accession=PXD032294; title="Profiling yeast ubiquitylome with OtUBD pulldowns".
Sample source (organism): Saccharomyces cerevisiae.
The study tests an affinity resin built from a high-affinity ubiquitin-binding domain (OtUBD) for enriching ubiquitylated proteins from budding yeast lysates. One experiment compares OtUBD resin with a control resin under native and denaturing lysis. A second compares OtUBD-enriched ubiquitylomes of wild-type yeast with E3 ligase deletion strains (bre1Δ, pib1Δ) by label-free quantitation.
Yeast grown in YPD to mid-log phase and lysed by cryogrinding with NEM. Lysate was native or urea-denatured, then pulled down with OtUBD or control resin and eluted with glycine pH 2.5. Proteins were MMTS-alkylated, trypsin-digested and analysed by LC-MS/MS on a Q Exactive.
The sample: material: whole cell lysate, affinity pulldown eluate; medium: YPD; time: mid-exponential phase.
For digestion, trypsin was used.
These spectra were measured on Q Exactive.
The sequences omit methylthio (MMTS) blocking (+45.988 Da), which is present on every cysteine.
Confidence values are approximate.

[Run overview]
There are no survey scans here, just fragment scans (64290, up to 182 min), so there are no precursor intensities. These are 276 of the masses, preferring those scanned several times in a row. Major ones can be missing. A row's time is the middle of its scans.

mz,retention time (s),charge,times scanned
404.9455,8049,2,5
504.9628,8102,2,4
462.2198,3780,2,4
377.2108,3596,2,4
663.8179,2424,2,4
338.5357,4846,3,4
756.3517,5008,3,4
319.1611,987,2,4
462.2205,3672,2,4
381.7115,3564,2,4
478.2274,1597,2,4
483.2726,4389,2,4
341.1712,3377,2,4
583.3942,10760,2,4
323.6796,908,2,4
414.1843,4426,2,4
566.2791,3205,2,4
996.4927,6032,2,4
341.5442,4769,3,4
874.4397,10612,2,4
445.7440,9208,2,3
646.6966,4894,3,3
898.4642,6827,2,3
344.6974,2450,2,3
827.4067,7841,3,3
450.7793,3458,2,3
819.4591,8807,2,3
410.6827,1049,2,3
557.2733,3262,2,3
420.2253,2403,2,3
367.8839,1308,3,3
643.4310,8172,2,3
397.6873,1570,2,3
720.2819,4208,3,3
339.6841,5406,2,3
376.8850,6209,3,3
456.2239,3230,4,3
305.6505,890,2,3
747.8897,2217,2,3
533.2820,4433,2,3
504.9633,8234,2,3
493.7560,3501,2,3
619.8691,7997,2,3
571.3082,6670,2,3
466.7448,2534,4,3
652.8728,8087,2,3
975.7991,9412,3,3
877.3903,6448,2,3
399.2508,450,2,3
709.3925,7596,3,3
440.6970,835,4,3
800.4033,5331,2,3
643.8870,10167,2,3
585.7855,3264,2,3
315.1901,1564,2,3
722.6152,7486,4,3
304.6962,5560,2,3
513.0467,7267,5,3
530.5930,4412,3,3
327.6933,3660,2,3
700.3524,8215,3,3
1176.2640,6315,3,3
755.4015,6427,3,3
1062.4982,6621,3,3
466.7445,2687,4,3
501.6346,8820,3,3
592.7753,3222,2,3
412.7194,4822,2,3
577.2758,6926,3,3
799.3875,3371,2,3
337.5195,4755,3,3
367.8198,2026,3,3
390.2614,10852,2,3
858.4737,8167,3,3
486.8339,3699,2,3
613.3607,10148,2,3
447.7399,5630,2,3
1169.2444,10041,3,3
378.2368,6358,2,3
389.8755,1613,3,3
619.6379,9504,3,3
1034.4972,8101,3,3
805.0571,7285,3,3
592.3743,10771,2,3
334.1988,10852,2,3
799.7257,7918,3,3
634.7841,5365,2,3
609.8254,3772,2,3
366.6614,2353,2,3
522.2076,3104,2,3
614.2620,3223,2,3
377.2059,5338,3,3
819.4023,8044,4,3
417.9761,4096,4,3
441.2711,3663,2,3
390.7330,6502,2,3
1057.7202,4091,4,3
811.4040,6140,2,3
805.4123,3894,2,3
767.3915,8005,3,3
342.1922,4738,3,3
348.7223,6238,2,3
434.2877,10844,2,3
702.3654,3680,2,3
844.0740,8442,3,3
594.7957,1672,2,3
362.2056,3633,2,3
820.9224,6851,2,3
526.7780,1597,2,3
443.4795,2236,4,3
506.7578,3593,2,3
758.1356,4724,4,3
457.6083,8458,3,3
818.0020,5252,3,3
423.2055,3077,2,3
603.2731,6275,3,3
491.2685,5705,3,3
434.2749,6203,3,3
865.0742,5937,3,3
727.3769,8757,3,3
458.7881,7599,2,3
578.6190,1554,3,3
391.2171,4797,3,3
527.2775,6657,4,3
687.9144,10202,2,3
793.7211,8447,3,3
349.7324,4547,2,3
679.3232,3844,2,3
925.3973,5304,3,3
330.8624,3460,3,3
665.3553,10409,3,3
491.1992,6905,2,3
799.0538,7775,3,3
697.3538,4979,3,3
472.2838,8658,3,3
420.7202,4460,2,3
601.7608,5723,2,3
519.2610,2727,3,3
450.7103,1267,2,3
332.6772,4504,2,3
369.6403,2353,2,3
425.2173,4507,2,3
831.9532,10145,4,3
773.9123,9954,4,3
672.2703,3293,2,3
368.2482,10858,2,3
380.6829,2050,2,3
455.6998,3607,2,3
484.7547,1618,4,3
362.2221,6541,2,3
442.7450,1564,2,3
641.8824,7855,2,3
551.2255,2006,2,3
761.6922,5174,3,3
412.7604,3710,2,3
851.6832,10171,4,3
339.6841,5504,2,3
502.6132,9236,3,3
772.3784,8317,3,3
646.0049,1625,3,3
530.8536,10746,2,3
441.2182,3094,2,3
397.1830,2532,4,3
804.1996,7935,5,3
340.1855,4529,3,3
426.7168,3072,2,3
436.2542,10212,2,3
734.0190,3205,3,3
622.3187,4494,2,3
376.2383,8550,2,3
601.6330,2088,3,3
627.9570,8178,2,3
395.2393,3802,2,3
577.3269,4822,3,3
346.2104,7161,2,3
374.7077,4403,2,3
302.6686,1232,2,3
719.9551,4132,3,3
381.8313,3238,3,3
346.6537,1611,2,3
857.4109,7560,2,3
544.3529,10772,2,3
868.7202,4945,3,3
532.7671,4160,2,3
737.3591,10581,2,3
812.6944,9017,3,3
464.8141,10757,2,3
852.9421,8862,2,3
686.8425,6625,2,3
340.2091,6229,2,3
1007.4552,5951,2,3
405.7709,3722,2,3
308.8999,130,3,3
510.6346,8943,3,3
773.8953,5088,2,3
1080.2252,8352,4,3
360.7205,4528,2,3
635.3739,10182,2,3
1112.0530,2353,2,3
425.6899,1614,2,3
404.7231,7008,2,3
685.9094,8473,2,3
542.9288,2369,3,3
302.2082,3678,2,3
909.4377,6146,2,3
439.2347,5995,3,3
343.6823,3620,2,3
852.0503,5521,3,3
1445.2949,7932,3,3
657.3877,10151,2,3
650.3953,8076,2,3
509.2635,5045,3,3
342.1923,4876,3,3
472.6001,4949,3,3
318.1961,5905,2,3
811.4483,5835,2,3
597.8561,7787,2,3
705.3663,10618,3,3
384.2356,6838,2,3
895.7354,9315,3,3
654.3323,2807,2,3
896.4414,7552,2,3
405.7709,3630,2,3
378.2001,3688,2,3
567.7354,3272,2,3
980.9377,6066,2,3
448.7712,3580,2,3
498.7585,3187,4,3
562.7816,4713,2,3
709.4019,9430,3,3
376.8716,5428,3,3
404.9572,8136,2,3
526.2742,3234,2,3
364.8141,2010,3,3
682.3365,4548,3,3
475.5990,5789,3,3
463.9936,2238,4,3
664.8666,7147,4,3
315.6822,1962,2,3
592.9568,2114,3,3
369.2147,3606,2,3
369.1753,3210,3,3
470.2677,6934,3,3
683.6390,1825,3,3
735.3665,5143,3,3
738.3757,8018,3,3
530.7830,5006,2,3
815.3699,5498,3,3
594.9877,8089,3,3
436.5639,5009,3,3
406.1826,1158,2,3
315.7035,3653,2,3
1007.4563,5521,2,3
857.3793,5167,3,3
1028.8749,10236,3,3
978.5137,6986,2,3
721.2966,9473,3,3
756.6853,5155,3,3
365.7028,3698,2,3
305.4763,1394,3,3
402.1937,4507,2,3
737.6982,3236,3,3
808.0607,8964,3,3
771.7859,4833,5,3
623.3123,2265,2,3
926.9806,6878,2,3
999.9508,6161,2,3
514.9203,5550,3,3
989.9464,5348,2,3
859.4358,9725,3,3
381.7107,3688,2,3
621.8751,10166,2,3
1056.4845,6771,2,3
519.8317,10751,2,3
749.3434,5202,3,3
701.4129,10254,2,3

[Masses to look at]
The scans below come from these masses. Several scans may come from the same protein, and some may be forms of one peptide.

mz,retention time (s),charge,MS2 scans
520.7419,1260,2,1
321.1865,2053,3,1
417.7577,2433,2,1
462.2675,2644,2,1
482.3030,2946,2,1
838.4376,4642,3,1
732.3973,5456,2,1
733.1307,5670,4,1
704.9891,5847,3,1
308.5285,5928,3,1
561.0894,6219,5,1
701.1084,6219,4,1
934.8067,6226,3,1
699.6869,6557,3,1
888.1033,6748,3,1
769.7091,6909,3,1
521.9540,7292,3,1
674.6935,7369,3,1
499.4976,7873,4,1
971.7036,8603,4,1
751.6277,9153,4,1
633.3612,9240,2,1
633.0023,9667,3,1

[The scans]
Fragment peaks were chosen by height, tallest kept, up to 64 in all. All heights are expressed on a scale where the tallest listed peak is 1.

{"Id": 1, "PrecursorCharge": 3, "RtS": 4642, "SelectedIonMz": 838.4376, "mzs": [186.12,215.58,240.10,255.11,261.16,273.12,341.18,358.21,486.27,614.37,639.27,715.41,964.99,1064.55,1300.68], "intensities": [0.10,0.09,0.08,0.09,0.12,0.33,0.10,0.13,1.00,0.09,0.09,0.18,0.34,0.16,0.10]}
Peptide call: ASNISLGSVEQQQQQSITKPQNK [highly likely, 90%]
From: Bud emergence protein 1 (BEM1, P29366)
Peak identities: 261.16 -> y2, 486.27 -> y4, 614.37 -> y5, 715.41 -> y6, 358.21 -> y6^2, 1064.55 -> y19^2, 273.12 -> b3, 255.11 -> b3-H2O

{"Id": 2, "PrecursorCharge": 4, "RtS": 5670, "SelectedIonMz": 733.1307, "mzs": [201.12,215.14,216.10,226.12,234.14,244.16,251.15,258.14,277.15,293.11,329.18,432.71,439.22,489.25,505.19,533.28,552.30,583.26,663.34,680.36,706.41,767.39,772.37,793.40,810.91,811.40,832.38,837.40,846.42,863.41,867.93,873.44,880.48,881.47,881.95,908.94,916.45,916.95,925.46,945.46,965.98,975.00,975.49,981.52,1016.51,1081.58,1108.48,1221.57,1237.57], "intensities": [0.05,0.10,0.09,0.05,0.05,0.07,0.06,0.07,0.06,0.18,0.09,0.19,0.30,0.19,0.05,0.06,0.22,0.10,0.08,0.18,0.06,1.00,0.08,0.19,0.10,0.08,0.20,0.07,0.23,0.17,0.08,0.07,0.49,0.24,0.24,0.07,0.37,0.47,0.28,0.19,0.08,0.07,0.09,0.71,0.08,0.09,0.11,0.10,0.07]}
Peptide call: KVLHIDKQDHYGGEAASVTLSQLYEK [highly likely, 90%]
From: Rab GDP-dissociation inhibitor (GDI1, P39958)
Peak identities: 439.22 -> y3, 552.30 -> y4, 680.36 -> y5, 767.39 -> y6, 880.48 -> y7, 981.52 -> y8, 810.91 -> b14^2, 846.42 -> b15^2, 881.95 -> b16^2, 925.46 -> b17^2, 975.00 -> b18^2, 793.40 -> b22^3, 258.14 -> y2-H2O, 663.34 -> y5-NH3, 873.44 -> b16-NH3^2, 916.45 -> b17-H2O^2, 916.95 -> b17-NH3^2, 965.98 -> b18-H2O^2, 1016.51 -> b19-H2O^2, 201.12 -> int(VT), 215.14 -> int(TL), 216.10 -> int(SQ), 251.15 -> int(LH), 277.15 -> int(LY), 293.11 -> int(YE), 329.18 -> int(LSQ), 975.49 -> b18^2 13C

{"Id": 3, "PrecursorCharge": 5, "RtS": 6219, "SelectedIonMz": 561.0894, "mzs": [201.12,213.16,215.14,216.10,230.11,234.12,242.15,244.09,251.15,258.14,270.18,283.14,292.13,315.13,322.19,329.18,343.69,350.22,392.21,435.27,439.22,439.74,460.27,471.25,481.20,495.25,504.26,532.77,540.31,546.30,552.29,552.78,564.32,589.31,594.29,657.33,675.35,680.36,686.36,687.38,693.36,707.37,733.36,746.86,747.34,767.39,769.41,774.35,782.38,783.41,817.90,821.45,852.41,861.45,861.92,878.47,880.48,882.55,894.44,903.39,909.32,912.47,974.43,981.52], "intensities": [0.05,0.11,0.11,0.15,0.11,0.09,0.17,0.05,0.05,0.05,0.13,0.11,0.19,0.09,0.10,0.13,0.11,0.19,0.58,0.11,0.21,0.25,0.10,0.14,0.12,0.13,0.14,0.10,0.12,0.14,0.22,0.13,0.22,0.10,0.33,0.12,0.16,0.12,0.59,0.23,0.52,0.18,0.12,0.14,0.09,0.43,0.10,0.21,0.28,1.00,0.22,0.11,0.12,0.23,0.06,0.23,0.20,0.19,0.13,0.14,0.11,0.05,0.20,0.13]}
Against scan 2, the neutral mass is about 128.08 Da lighter. The peaks in common include scan 2's y3, y5, y6, y7 and y8. Shifted by that mass, divided by the ion's charge: that scan's b14^2 to 746.86 (b13^2 here), b15^2 to 782.38 (b14^2 here), b16^2 to 817.90 (b15^2 here).
Peptide call: VLHIDKQDHYGGEAASVTLSQLYEK [highly likely, 90%]
From: Rab GDP-dissociation inhibitor (GDI1, P39958)
Peak identities: 439.22 -> y3, 680.36 -> y5, 767.39 -> y6, 880.48 -> y7, 981.52 -> y8, 213.16 -> b2, 350.22 -> b3, 746.86 -> b13^2, 782.38 -> b14^2, 817.90 -> b15^2, 258.14 -> y2-H2O, 852.41 -> b16-H2O^2, 230.11 -> int(AAS), 244.09 -> int(GGE), 315.13 -> int(GGEA), 329.18 -> int(LSQ)

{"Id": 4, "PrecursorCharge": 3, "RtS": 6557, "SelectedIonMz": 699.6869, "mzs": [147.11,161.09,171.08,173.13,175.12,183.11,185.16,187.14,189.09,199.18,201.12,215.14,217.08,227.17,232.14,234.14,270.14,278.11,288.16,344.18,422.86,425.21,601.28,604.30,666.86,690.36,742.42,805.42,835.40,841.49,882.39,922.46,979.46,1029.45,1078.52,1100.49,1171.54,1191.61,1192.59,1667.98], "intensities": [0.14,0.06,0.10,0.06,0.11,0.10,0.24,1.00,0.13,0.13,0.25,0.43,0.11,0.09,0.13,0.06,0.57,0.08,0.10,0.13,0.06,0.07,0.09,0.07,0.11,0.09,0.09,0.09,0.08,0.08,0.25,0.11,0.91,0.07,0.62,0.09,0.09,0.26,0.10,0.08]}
Peptide call: TSVLSETSTLVGSSSHVYSR [almost certain, 99%]
From: Tyrosine-protein phosphatase 3 (PTP3, P40048)
Peak identities: 175.12 -> y1, 425.21 -> y3, 835.40 -> y7, 979.46 -> y9, 1078.52 -> y10, 1191.61 -> y11, 690.36 -> y13^2, 189.09 -> b2, 288.16 -> b3, 171.08 -> b2-H2O, 270.14 -> b3-H2O, 161.09 -> a2, 173.13 -> int(LS-CO), 183.11 -> int(LS-H2O), 187.14 -> int(TL-CO), 201.12 -> int(LS), 215.14 -> int(TL), 217.08 -> int(SE)

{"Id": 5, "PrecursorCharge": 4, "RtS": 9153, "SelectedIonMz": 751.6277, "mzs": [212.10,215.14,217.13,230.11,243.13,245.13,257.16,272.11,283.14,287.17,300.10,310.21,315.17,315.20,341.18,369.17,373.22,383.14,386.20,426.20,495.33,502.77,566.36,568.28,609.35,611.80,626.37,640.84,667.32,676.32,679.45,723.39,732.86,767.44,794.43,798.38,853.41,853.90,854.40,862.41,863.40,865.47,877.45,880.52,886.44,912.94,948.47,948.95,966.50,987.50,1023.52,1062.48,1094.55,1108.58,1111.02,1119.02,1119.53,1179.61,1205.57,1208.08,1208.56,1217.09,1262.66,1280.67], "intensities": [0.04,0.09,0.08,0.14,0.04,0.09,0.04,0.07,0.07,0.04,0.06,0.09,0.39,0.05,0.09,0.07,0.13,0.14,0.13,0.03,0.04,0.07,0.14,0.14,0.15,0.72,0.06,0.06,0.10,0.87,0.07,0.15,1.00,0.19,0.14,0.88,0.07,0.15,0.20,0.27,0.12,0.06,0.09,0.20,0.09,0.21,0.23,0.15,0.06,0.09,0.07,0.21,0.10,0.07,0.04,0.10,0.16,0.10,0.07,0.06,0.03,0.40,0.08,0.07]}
Peptide call: unknown

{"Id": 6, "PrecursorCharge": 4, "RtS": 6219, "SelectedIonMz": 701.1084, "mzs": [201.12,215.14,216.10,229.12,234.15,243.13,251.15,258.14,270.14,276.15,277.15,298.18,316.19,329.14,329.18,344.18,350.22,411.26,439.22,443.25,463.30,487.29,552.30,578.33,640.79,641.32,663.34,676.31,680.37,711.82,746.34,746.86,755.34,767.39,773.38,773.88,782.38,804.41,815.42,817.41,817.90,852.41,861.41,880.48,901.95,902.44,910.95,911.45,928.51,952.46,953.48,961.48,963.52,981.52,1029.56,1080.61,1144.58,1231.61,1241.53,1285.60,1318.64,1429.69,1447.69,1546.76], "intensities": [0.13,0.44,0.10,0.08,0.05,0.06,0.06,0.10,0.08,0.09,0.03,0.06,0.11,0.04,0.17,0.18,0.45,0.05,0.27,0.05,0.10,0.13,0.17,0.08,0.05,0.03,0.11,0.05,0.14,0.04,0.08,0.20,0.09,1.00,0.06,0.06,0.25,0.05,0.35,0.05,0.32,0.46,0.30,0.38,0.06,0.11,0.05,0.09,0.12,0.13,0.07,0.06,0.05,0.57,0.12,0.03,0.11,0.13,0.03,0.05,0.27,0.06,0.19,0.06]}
The same neutral mass as scan 3, at another charge and at about the same time. The peaks in common include that scan's b13^2, b14^2, b15^2, y3, y5, y6, y7 and y8.
Peptide call: VLHIDKQDHYGGEAASVTLSQLYEK [almost certain, 99%]
From: Rab GDP-dissociation inhibitor (GDI1, P39958)
Peak identities: 276.15 -> y2, 439.22 -> y3, 552.30 -> y4, 680.37 -> y5, 767.39 -> y6, 880.48 -> y7, 981.52 -> y8, 350.22 -> b3, 463.30 -> b4, 578.33 -> b5, 746.86 -> b13^2, 782.38 -> b14^2, 817.90 -> b15^2, 861.41 -> b16^2, 910.95 -> b17^2, 961.48 -> b18^2, 641.32 -> b18^3, 258.14 -> y2-H2O, 663.34 -> y5-NH3, 963.52 -> y8-H2O, 1231.61 -> b10-H2O, 773.38 -> b14-H2O^2, 852.41 -> b16-H2O^2, 901.95 -> b17-H2O^2, 902.44 -> b17-NH3^2, 952.46 -> b18-H2O^2, 201.12 -> int(VT), 215.14 -> int(TL), 216.10 -> int(SQ), 229.12 -> int(ID), 251.15 -> int(LH), 277.15 -> int(LY), 329.14 -> int(GEAA), 329.18 -> int(LSQ), 773.88 -> b14-H2O^2 13C, 911.45 -> b17^2 13C

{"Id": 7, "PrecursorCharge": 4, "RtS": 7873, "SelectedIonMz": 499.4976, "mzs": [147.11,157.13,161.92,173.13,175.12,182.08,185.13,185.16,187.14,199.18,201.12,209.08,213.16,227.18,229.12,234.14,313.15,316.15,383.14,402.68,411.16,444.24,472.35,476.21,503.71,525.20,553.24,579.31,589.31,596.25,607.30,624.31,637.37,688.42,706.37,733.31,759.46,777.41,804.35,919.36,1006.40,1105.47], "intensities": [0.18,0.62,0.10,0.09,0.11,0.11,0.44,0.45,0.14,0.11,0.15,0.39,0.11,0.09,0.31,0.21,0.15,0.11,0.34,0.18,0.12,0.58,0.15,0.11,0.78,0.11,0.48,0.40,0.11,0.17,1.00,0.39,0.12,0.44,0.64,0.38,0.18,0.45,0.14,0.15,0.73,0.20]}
Peptide call: KSDIYVAIVSDAHNVCSK [almost certain, 99%]
From: Rab GDP-dissociation inhibitor (GDI1, P39958)
Peak identities: 147.11 -> y1, 234.14 -> y2, 383.14 -> y3, 596.25 -> y5, 733.31 -> y6, 804.35 -> y7, 402.68 -> y7^2, 919.36 -> y8, 1006.40 -> y9, 503.71 -> y9^2, 1105.47 -> y10, 553.24 -> y10^2, 444.24 -> b4, 607.30 -> b5, 706.37 -> b6, 777.41 -> b7, 313.15 -> b3-H2O, 579.31 -> a5, 157.13 -> int(AI-CO), 185.13 -> int(AI), 185.16 -> int(IV-CO), 201.12 -> int(DI-CO), 213.16 -> int(IV), 229.12 -> int(DI), 316.15 -> int(SDI), 411.16 -> int(SDAH)

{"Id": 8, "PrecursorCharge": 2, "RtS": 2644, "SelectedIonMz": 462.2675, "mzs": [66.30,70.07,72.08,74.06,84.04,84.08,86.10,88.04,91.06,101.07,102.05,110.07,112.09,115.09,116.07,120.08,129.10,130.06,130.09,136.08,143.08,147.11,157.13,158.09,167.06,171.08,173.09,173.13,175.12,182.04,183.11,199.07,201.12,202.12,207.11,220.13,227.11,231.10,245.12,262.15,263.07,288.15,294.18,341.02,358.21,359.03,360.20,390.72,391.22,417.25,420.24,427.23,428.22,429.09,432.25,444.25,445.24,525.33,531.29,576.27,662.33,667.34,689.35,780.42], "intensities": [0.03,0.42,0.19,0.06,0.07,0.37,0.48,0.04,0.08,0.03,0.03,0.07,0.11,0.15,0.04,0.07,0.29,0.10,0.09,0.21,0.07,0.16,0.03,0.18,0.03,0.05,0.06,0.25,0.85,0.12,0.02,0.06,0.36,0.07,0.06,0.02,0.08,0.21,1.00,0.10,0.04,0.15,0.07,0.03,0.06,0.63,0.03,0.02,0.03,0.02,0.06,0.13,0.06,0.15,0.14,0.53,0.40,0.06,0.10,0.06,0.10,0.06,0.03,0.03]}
Peptide call: no peptide assigned

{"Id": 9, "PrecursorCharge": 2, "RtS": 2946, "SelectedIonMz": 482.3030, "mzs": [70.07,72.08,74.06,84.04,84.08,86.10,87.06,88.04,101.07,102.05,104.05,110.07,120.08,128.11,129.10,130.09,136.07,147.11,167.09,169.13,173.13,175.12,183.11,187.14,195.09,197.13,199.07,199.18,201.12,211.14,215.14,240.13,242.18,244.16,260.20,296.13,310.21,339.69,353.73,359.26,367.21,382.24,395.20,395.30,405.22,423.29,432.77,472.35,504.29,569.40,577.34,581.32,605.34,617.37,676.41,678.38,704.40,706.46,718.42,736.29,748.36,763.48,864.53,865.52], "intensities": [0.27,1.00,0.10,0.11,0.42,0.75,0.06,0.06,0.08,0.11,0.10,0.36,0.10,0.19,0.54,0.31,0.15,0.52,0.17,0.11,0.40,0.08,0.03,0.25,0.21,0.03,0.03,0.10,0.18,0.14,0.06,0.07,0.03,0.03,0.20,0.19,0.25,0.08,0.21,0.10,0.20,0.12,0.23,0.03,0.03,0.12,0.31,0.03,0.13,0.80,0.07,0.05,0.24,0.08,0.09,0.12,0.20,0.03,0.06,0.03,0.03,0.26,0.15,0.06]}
Peptide call: VTGHPLVLK [almost certain, 99%]
From: Rab GDP-dissociation inhibitor (GDI1, P39958)
Peak identities: 147.11 -> y1, 260.20 -> y2, 359.26 -> y3, 472.35 -> y4, 569.40 -> y5, 706.46 -> y6, 353.73 -> y6^2, 763.48 -> y7, 382.24 -> y7^2, 864.53 -> y8, 432.77 -> y8^2, 201.12 -> b2, 395.20 -> b4, 605.34 -> b6, 704.40 -> b7, 129.10 -> y1-H2O, 130.09 -> y1-NH3, 242.18 -> y2-H2O, 183.11 -> b2-H2O, 240.13 -> b3-H2O, 173.13 -> a2, 367.21 -> a4, 577.34 -> a6, 676.41 -> a7, 167.09 -> int(GH-CO), 195.09 -> int(GH), 211.14 -> int(PL), 296.13 -> int(TGH), 310.21 -> int(PLV), 405.22 -> int(GHPL), 423.29 -> int(PLVL), 70.07 -> imm(P), 72.08 -> imm(V), 74.06 -> imm(T), 84.08 -> imm(K-NH3), 86.10 -> imm(L/I), 110.07 -> imm(H)

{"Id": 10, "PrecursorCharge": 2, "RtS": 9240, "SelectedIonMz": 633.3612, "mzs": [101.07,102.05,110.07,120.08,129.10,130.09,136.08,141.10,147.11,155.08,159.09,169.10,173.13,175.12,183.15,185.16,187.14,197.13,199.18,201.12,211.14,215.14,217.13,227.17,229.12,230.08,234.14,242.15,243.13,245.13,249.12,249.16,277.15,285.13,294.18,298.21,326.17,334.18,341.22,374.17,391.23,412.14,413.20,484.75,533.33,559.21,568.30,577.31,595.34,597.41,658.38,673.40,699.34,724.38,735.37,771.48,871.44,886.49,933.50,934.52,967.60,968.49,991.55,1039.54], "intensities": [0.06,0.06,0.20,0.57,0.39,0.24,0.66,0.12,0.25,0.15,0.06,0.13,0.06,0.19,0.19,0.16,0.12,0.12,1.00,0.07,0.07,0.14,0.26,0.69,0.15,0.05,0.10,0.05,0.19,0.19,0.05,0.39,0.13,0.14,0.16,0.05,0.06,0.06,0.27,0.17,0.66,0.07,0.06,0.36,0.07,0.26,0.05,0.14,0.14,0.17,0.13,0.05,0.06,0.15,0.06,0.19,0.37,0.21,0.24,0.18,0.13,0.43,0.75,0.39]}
Peptide call: LIAPFETFLSK [almost certain, 99%]
From: Vacuolar import and degradation protein 22 (VID22, Q05934)
Peak identities: 147.11 -> y1, 234.14 -> y2, 595.34 -> y5, 724.38 -> y6, 871.44 -> y7, 484.75 -> y8^2, 1039.54 -> y9, 227.17 -> b2, 298.21 -> b3, 129.10 -> y1-H2O, 130.09 -> y1-NH3, 568.30 -> y10-NH3^2, 199.18 -> a2, 374.17 -> int(PFE), 735.37 -> int(PFETFL), 102.05 -> imm(E), 120.08 -> imm(F)

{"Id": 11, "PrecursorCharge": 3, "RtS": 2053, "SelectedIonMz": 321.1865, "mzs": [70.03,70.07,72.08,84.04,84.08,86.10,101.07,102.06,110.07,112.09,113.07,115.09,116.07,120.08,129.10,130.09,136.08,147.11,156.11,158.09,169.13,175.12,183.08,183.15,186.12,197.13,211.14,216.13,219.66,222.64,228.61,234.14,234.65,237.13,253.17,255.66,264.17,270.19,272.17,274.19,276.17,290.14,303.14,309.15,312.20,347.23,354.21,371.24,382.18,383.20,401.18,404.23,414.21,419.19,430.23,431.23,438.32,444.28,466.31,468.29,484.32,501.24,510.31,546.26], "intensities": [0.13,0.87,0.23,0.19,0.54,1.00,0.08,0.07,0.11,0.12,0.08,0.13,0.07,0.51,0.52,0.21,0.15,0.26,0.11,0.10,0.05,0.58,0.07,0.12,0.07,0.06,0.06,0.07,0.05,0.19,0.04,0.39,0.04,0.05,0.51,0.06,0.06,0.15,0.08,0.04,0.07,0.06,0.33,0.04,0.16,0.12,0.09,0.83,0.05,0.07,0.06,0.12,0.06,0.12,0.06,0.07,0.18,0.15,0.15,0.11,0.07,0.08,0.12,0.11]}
Peptide call: FKQNPISK [almost certain, 99%]
From: Rab GDP-dissociation inhibitor (GDI1, P39958)
Peak identities: 147.11 -> y1, 234.14 -> y2, 347.23 -> y3, 444.28 -> y4, 222.64 -> y4^2, 276.17 -> b2, 404.23 -> b3, 129.10 -> y1-H2O, 130.09 -> y1-NH3, 216.13 -> y2-H2O, 501.24 -> b4-NH3, 70.07 -> imm(P), 84.04 -> imm(Q-NH3), 84.08 -> imm(K-NH3), 86.10 -> imm(L/I), 101.07 -> imm(Q), 120.08 -> imm(F)

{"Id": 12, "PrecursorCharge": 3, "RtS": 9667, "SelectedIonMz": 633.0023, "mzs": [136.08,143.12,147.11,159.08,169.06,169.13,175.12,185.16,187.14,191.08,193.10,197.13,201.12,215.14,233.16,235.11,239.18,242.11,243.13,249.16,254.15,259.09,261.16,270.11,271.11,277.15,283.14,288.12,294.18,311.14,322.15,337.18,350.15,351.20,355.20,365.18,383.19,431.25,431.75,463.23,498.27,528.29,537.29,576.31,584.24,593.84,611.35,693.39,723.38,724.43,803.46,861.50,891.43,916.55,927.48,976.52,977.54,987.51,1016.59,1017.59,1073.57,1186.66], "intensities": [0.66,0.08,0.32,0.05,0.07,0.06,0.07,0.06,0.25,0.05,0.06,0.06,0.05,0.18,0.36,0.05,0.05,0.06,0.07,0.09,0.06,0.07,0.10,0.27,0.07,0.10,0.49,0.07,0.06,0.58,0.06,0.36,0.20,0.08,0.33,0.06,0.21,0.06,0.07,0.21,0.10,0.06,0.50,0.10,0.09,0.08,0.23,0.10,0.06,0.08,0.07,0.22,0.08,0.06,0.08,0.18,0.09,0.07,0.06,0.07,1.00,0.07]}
Peptide call: EGTLYFLPDHIIFGFK [almost certain, 99%]
From: Histone chaperone RTT106 (RTT106, P40161)
Peak identities: 147.11 -> y1, 294.18 -> y2, 351.20 -> y3, 498.27 -> y4, 611.35 -> y5, 724.43 -> y6, 861.50 -> y7, 431.25 -> y7^2, 976.52 -> y8, 1073.57 -> y9, 537.29 -> y9^2, 1186.66 -> y10, 593.84 -> y10^2, 288.12 -> b3, 277.15 -> y2-NH3, 528.29 -> y9-H2O^2, 169.06 -> b2-H2O, 270.11 -> b3-H2O, 383.19 -> b4-H2O, 159.08 -> a2, 187.14 -> int(TL-CO), 197.13 -> int(TL-H2O), 215.14 -> int(TL), 233.16 -> int(FL-CO), 261.16 -> int(FL), 283.14 -> int(YF-CO), 311.14 -> int(YF), 350.15 -> int(PDH), 463.23 -> int(LPDH), 723.38 -> int(PDHIIF), 136.08 -> imm(Y)

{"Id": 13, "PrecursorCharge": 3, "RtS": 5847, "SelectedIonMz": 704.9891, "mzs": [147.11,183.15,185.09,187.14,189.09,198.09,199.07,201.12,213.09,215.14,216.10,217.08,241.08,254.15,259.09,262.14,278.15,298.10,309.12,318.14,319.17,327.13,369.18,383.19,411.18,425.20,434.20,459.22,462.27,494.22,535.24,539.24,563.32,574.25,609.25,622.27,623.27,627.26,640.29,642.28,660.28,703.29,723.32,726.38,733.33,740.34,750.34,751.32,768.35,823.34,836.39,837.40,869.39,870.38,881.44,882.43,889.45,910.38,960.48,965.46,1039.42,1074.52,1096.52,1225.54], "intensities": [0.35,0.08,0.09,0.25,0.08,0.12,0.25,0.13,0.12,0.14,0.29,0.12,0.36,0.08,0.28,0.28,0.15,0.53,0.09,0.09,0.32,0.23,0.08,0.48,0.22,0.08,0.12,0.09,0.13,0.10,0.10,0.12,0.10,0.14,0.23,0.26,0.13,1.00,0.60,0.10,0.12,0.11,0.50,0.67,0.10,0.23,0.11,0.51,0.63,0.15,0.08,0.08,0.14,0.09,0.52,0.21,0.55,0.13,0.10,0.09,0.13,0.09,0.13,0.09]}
Peptide call: KEEDGTYSENAYYTAIMK [almost certain, 99%]
From: Multisubstrate pseudouridine synthase 7 (PUS7, Q08647)
Peak identities: 147.11 -> y1, 278.15 -> y2, 462.27 -> y4, 563.32 -> y5, 726.38 -> y6, 889.45 -> y7, 960.48 -> y8, 1074.52 -> y9, 660.28 -> b6, 823.34 -> b7, 910.38 -> b8, 1039.42 -> b9, 369.18 -> b3-H2O, 185.09 -> b3-H2O^2, 642.28 -> b6-H2O

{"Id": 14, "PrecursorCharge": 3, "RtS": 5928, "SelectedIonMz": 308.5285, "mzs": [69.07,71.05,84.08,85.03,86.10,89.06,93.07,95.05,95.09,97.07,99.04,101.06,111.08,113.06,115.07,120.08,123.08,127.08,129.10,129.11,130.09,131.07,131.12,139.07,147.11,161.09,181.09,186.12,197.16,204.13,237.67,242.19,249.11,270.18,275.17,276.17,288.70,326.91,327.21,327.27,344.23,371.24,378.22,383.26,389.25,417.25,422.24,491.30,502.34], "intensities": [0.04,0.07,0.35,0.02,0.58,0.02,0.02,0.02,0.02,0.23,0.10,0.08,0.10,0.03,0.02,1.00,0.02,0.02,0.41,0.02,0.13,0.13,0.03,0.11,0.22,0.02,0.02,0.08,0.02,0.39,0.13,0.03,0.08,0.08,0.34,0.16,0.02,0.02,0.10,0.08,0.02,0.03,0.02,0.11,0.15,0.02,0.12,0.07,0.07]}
Peptide call: LKFLQFK [more likely than not, 75%]
From: Sorting nexin-41 (SNX41, Q04053), if the peptide is right
Peak identities: 147.11 -> y1, 422.24 -> y3, 242.19 -> b2, 389.25 -> b3, 502.34 -> b4, 129.10 -> y1-H2O, 130.09 -> y1-NH3, 276.17 -> y2-H2O, 371.24 -> b3-H2O, 186.12 -> b3-H2O^2, 84.08 -> imm(K-NH3), 86.10 -> imm(L/I), 120.08 -> imm(F)

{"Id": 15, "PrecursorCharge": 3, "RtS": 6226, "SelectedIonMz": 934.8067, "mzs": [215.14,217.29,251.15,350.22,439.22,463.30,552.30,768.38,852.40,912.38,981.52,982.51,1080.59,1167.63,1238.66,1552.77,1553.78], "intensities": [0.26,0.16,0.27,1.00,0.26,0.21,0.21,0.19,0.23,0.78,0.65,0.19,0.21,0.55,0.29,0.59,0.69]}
Peptide call: VLHIDKQDHYGGEAASVTLSQLYEK via the M+1 peak [highly likely, 85%]
From: Rab GDP-dissociation inhibitor (GDI1, P39958)
Peak identities: 439.22 -> y3, 552.30 -> y4, 981.52 -> y8, 1080.59 -> y9, 1167.63 -> y10, 1238.66 -> y11, 1552.77 -> y15, 350.22 -> b3, 463.30 -> b4, 768.38 -> y15-NH3^2, 852.40 -> b16-H2O^2, 215.14 -> int(TL), 251.15 -> int(LH), 1553.78 -> y15 13C

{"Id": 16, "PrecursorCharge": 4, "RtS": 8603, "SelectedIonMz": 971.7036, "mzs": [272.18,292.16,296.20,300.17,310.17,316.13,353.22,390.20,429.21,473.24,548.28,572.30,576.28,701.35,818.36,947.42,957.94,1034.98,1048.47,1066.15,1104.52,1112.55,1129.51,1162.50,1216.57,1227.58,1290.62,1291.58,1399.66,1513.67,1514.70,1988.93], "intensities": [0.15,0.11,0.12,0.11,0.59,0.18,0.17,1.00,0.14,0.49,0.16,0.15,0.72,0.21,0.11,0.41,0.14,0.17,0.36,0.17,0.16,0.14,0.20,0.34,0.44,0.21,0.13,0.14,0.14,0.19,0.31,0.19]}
Peptide call: FLEWISSYKEDDLSTHQGLDLDKN[+0.9840]TMDEVYYK [about even, 45%] or FLEWISSYKEDDLSTHQ[+0.9840]GLDLDKNTMDEVYYK [less likely, 25%] or FLEWISSYKEDDLSTHQGLDLDKNTMDEVYYK via the M+1 peak [less likely, 20%]
From: Rab GDP-dissociation inhibitor (GDI1, P39958)
Peak identities, assuming the first: 310.17 -> y2, 473.24 -> y3, 572.30 -> y4, 701.35 -> y5, 947.42 -> y7, 1048.47 -> y8, 1291.58 -> y10, 1129.51 -> y19^2, 390.20 -> b3, 576.28 -> b4, 1513.67 -> b12, 292.16 -> y2-H2O, 957.94 -> y16-H2O^2, 548.28 -> a4, 272.18 -> int(WI-CO), 300.17 -> int(WI), 316.13 -> int(EW), 429.21 -> int(LEW)

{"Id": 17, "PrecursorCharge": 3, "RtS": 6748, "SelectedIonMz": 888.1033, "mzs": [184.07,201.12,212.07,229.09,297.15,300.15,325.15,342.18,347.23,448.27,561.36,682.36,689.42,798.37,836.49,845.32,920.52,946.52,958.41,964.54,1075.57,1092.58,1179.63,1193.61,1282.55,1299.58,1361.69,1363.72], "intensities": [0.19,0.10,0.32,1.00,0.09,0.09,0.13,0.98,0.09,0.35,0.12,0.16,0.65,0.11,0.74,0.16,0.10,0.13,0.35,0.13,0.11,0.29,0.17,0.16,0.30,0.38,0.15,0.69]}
Peptide call: NNLLDDKENQDPSSQQFGALTSIK [highly likely, 90%]
From: G2/mitotic-specific cyclin-2 (CLB2, P24869)
Peak identities: 347.23 -> y3, 448.27 -> y4, 561.36 -> y5, 689.42 -> y7, 836.49 -> y8, 964.54 -> y9, 1092.58 -> y10, 1179.63 -> y11, 1363.72 -> y13, 682.36 -> y13^2, 229.09 -> b2, 342.18 -> b3, 1299.58 -> b11, 946.52 -> y9-H2O, 1075.57 -> y10-NH3, 212.07 -> b2-NH3, 325.15 -> b3-NH3, 1282.55 -> b11-NH3, 201.12 -> int(SI)

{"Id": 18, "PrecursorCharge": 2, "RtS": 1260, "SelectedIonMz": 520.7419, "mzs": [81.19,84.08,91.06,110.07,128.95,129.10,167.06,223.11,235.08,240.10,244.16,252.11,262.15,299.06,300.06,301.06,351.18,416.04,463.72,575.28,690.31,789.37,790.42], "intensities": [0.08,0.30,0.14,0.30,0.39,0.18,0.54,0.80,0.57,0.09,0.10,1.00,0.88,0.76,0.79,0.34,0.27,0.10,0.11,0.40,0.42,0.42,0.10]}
Peptide call: NHVDTPDSR [almost certain, 99%]
From: Uncharacterized membrane protein YNL320W (YNL320W, P42840)
Peak identities: 262.15 -> y2, 575.28 -> y5, 690.31 -> y6, 789.37 -> y7, 463.72 -> y8^2, 252.11 -> b2, 351.18 -> b3, 235.08 -> b2-NH3, 110.07 -> imm(H)

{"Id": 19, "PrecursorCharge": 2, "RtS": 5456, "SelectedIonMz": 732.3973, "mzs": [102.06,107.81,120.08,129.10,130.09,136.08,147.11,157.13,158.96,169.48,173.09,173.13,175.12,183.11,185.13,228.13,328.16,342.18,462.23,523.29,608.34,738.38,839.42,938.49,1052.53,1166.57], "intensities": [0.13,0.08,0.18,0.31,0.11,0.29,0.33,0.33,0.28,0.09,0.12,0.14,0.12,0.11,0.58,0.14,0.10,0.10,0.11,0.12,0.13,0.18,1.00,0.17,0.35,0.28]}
Peptide call: LALNNVTNTTFQK [almost certain, 99%]
From: G2/mitotic-specific cyclin-2 (CLB2, P24869)
Peak identities: 147.11 -> y1, 523.29 -> y4, 738.38 -> y6, 839.42 -> y7, 938.49 -> y8, 1052.53 -> y9, 1166.57 -> y10, 185.13 -> b2, 129.10 -> y1-H2O, 130.09 -> y1-NH3, 608.34 -> b6-NH3, 157.13 -> a2, 228.13 -> int(LN), 328.16 -> int(NNV), 342.18 -> int(LNN), 120.08 -> imm(F)

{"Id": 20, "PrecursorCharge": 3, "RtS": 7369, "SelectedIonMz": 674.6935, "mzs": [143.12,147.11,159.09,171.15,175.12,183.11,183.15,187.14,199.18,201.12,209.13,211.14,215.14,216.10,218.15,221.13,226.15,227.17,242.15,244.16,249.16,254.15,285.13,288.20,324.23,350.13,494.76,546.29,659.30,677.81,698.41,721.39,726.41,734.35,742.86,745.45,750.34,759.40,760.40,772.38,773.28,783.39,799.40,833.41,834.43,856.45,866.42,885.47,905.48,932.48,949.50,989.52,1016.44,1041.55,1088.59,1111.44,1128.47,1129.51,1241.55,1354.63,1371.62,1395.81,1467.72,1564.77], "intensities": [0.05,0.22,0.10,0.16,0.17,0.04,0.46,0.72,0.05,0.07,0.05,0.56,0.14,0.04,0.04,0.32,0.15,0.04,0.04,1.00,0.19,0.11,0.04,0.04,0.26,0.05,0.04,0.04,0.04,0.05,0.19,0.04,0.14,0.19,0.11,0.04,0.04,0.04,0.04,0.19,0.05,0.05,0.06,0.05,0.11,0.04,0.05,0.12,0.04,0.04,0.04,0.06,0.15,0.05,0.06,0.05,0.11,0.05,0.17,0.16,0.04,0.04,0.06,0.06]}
Peptide call: TLPLIIQNLHEYNNDPK [almost certain, 99%]
From: Vacuolar import and degradation protein 22 (VID22, Q05934)
Peak identities: 147.11 -> y1, 244.16 -> y2, 750.34 -> y6, 1016.44 -> y8, 1371.62 -> y11, 742.86 -> y12^2, 799.40 -> y13^2, 215.14 -> b2, 226.15 -> y2-H2O, 285.13 -> y5-H2O^2, 677.81 -> y11-NH3^2, 734.35 -> y12-NH3^2, 187.14 -> a2, 324.23 -> int(LPL)

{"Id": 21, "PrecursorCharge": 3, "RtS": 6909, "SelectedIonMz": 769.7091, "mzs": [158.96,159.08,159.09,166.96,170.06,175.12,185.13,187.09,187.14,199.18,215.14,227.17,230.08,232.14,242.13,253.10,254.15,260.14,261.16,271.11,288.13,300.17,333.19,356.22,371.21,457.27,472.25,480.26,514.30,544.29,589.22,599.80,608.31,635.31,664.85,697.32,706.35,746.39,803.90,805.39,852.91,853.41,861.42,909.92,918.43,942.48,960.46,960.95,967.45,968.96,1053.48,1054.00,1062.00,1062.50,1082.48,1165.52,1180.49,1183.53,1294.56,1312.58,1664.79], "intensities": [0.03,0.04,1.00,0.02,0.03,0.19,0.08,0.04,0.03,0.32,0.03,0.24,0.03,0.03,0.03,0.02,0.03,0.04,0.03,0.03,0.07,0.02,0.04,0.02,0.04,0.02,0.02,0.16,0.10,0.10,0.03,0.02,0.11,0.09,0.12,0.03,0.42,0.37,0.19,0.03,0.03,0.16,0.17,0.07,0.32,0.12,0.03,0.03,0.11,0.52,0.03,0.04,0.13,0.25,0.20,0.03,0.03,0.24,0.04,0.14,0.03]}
Peptide call: ALWTNDDYLQQPARPSFER [almost certain, 99%]
From: Rab GDP-dissociation inhibitor (GDI1, P39958)
Peak identities: 175.12 -> y1, 635.31 -> y5, 480.26 -> y8^2, 544.29 -> y9^2, 608.31 -> y10^2, 664.85 -> y11^2, 746.39 -> y12^2, 803.90 -> y13^2, 861.42 -> y14^2, 918.43 -> y15^2, 968.96 -> y16^2, 1062.00 -> y17^2, 185.13 -> b2, 371.21 -> b3, 472.25 -> b4, 942.48 -> y8-NH3, 599.80 -> y10-NH3^2, 909.92 -> y15-NH3^2, 1053.48 -> y17-NH3^2, 230.08 -> int(ND), 260.14 -> int(WT-CO), 288.13 -> int(WT), 300.17 -> int(LW), 159.09 -> imm(W), 1062.50 -> y17^2 13C

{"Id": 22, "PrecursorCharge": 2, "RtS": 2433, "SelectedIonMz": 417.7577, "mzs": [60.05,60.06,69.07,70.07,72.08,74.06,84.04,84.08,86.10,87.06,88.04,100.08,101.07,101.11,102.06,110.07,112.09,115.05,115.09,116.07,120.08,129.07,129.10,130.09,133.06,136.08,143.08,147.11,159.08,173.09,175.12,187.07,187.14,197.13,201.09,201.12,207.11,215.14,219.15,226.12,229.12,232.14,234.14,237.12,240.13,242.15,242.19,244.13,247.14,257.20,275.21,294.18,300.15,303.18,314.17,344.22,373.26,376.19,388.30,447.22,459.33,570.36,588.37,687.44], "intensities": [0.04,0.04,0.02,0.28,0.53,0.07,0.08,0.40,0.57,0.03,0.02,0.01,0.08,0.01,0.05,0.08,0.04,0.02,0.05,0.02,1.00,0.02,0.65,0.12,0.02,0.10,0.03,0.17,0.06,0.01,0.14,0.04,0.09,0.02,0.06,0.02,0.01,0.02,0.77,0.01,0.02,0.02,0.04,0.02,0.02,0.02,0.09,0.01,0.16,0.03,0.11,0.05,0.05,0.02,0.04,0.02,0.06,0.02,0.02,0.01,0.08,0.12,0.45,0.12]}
Peptide call: FVEALKK [almost certain, 99%]
From: Phosphomannomutase (SEC53, P07283)
Peak identities: 147.11 -> y1, 275.21 -> y2, 388.30 -> y3, 459.33 -> y4, 588.37 -> y5, 687.44 -> y6, 344.22 -> y6^2, 247.14 -> b2, 376.19 -> b3, 447.22 -> b4, 129.10 -> y1-H2O, 130.09 -> y1-NH3, 257.20 -> y2-H2O, 570.36 -> y5-H2O, 219.15 -> a2, 173.09 -> int(EA-CO), 201.09 -> int(EA), 201.12 -> int(VE-CO), 229.12 -> int(VE), 242.19 -> int(LK), 300.15 -> int(VEA), 314.17 -> int(EAL), 72.08 -> imm(V), 84.04 -> imm(E-H2O), 84.08 -> imm(K-NH3), 86.10 -> imm(L/I), 101.11 -> imm(K), 102.06 -> imm(E), 120.08 -> imm(F)

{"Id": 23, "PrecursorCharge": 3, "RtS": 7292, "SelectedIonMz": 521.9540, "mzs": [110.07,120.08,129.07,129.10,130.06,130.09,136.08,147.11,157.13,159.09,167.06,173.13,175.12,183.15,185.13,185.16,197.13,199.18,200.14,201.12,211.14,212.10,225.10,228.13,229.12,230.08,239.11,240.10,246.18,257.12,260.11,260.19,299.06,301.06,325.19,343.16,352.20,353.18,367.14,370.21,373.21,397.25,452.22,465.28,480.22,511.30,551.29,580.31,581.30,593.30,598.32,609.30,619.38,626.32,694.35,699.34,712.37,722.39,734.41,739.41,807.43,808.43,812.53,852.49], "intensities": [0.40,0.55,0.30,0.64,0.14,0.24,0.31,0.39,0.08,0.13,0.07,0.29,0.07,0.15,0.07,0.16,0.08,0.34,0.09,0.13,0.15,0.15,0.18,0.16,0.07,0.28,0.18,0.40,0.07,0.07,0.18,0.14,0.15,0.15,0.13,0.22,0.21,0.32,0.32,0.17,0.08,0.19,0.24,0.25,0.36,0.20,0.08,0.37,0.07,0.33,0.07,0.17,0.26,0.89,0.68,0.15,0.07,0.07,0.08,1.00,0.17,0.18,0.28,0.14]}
Peptide call: unassigned

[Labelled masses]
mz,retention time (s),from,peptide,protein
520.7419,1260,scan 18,NHVDTPDSR,YNL320W
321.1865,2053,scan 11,FKQNPISK,GDI1
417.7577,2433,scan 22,FVEALKK,SEC53
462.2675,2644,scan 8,not assigned,-
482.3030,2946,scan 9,VTGHPLVLK,GDI1
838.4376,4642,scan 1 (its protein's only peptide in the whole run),ASNISLGSVEQQQQQSITKPQNK,BEM1 (rests on one peptide)
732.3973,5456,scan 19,LALNNVTNTTFQK,CLB2
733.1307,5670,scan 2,KVLHIDKQDHYGGEAASVTLSQLYEK,GDI1
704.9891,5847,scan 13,KEEDGTYSENAYYTAIMK,PUS7
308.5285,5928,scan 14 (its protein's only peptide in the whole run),LKFLQFK (uncertain),"SNX41, if the peptide is right (rests on one peptide)"
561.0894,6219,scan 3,VLHIDKQDHYGGEAASVTLSQLYEK,GDI1
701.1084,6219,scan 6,VLHIDKQDHYGGEAASVTLSQLYEK,GDI1
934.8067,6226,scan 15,VLHIDKQDHYGGEAASVTLSQLYEK via the M+1 peak,GDI1
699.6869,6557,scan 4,TSVLSETSTLVGSSSHVYSR,PTP3
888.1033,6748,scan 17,NNLLDDKENQDPSSQQFGALTSIK,CLB2
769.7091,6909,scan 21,ALWTNDDYLQQPARPSFER,GDI1
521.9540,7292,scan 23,not assigned,-
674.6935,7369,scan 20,TLPLIIQNLHEYNNDPK,VID22
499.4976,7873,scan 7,KSDIYVAIVSDAHNVCSK,GDI1
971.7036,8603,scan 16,FLEWISSYKEDDLSTHQGLDLDKN[+0.9840]TMDEVYYK (uncertain),GDI1
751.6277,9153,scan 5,not assigned,-
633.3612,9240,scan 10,LIAPFETFLSK,VID22
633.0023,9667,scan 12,EGTLYFLPDHIIFGFK,RTT106

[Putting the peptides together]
- Scans 2, 3, 6, 7, 9, 11, 15, 16 and 21: 7 peptides of Rab GDP-dissociation inhibitor (GDI1, P39958). These scans cover residues 34-67, 151-182, 198-216, 340-357 and 435-443 of its 451 residues.
- Scans 10 and 20: 2 peptides of Vacuolar import and degradation protein 22 (VID22, Q05934). These scans cover residues 311-327 and 567-577 of its 901 residues.
- Scans 17 and 19: 2 peptides of G2/mitotic-specific cyclin-2 (CLB2, P24869). These scans cover residues 26-38 and 94-117 of its 491 residues.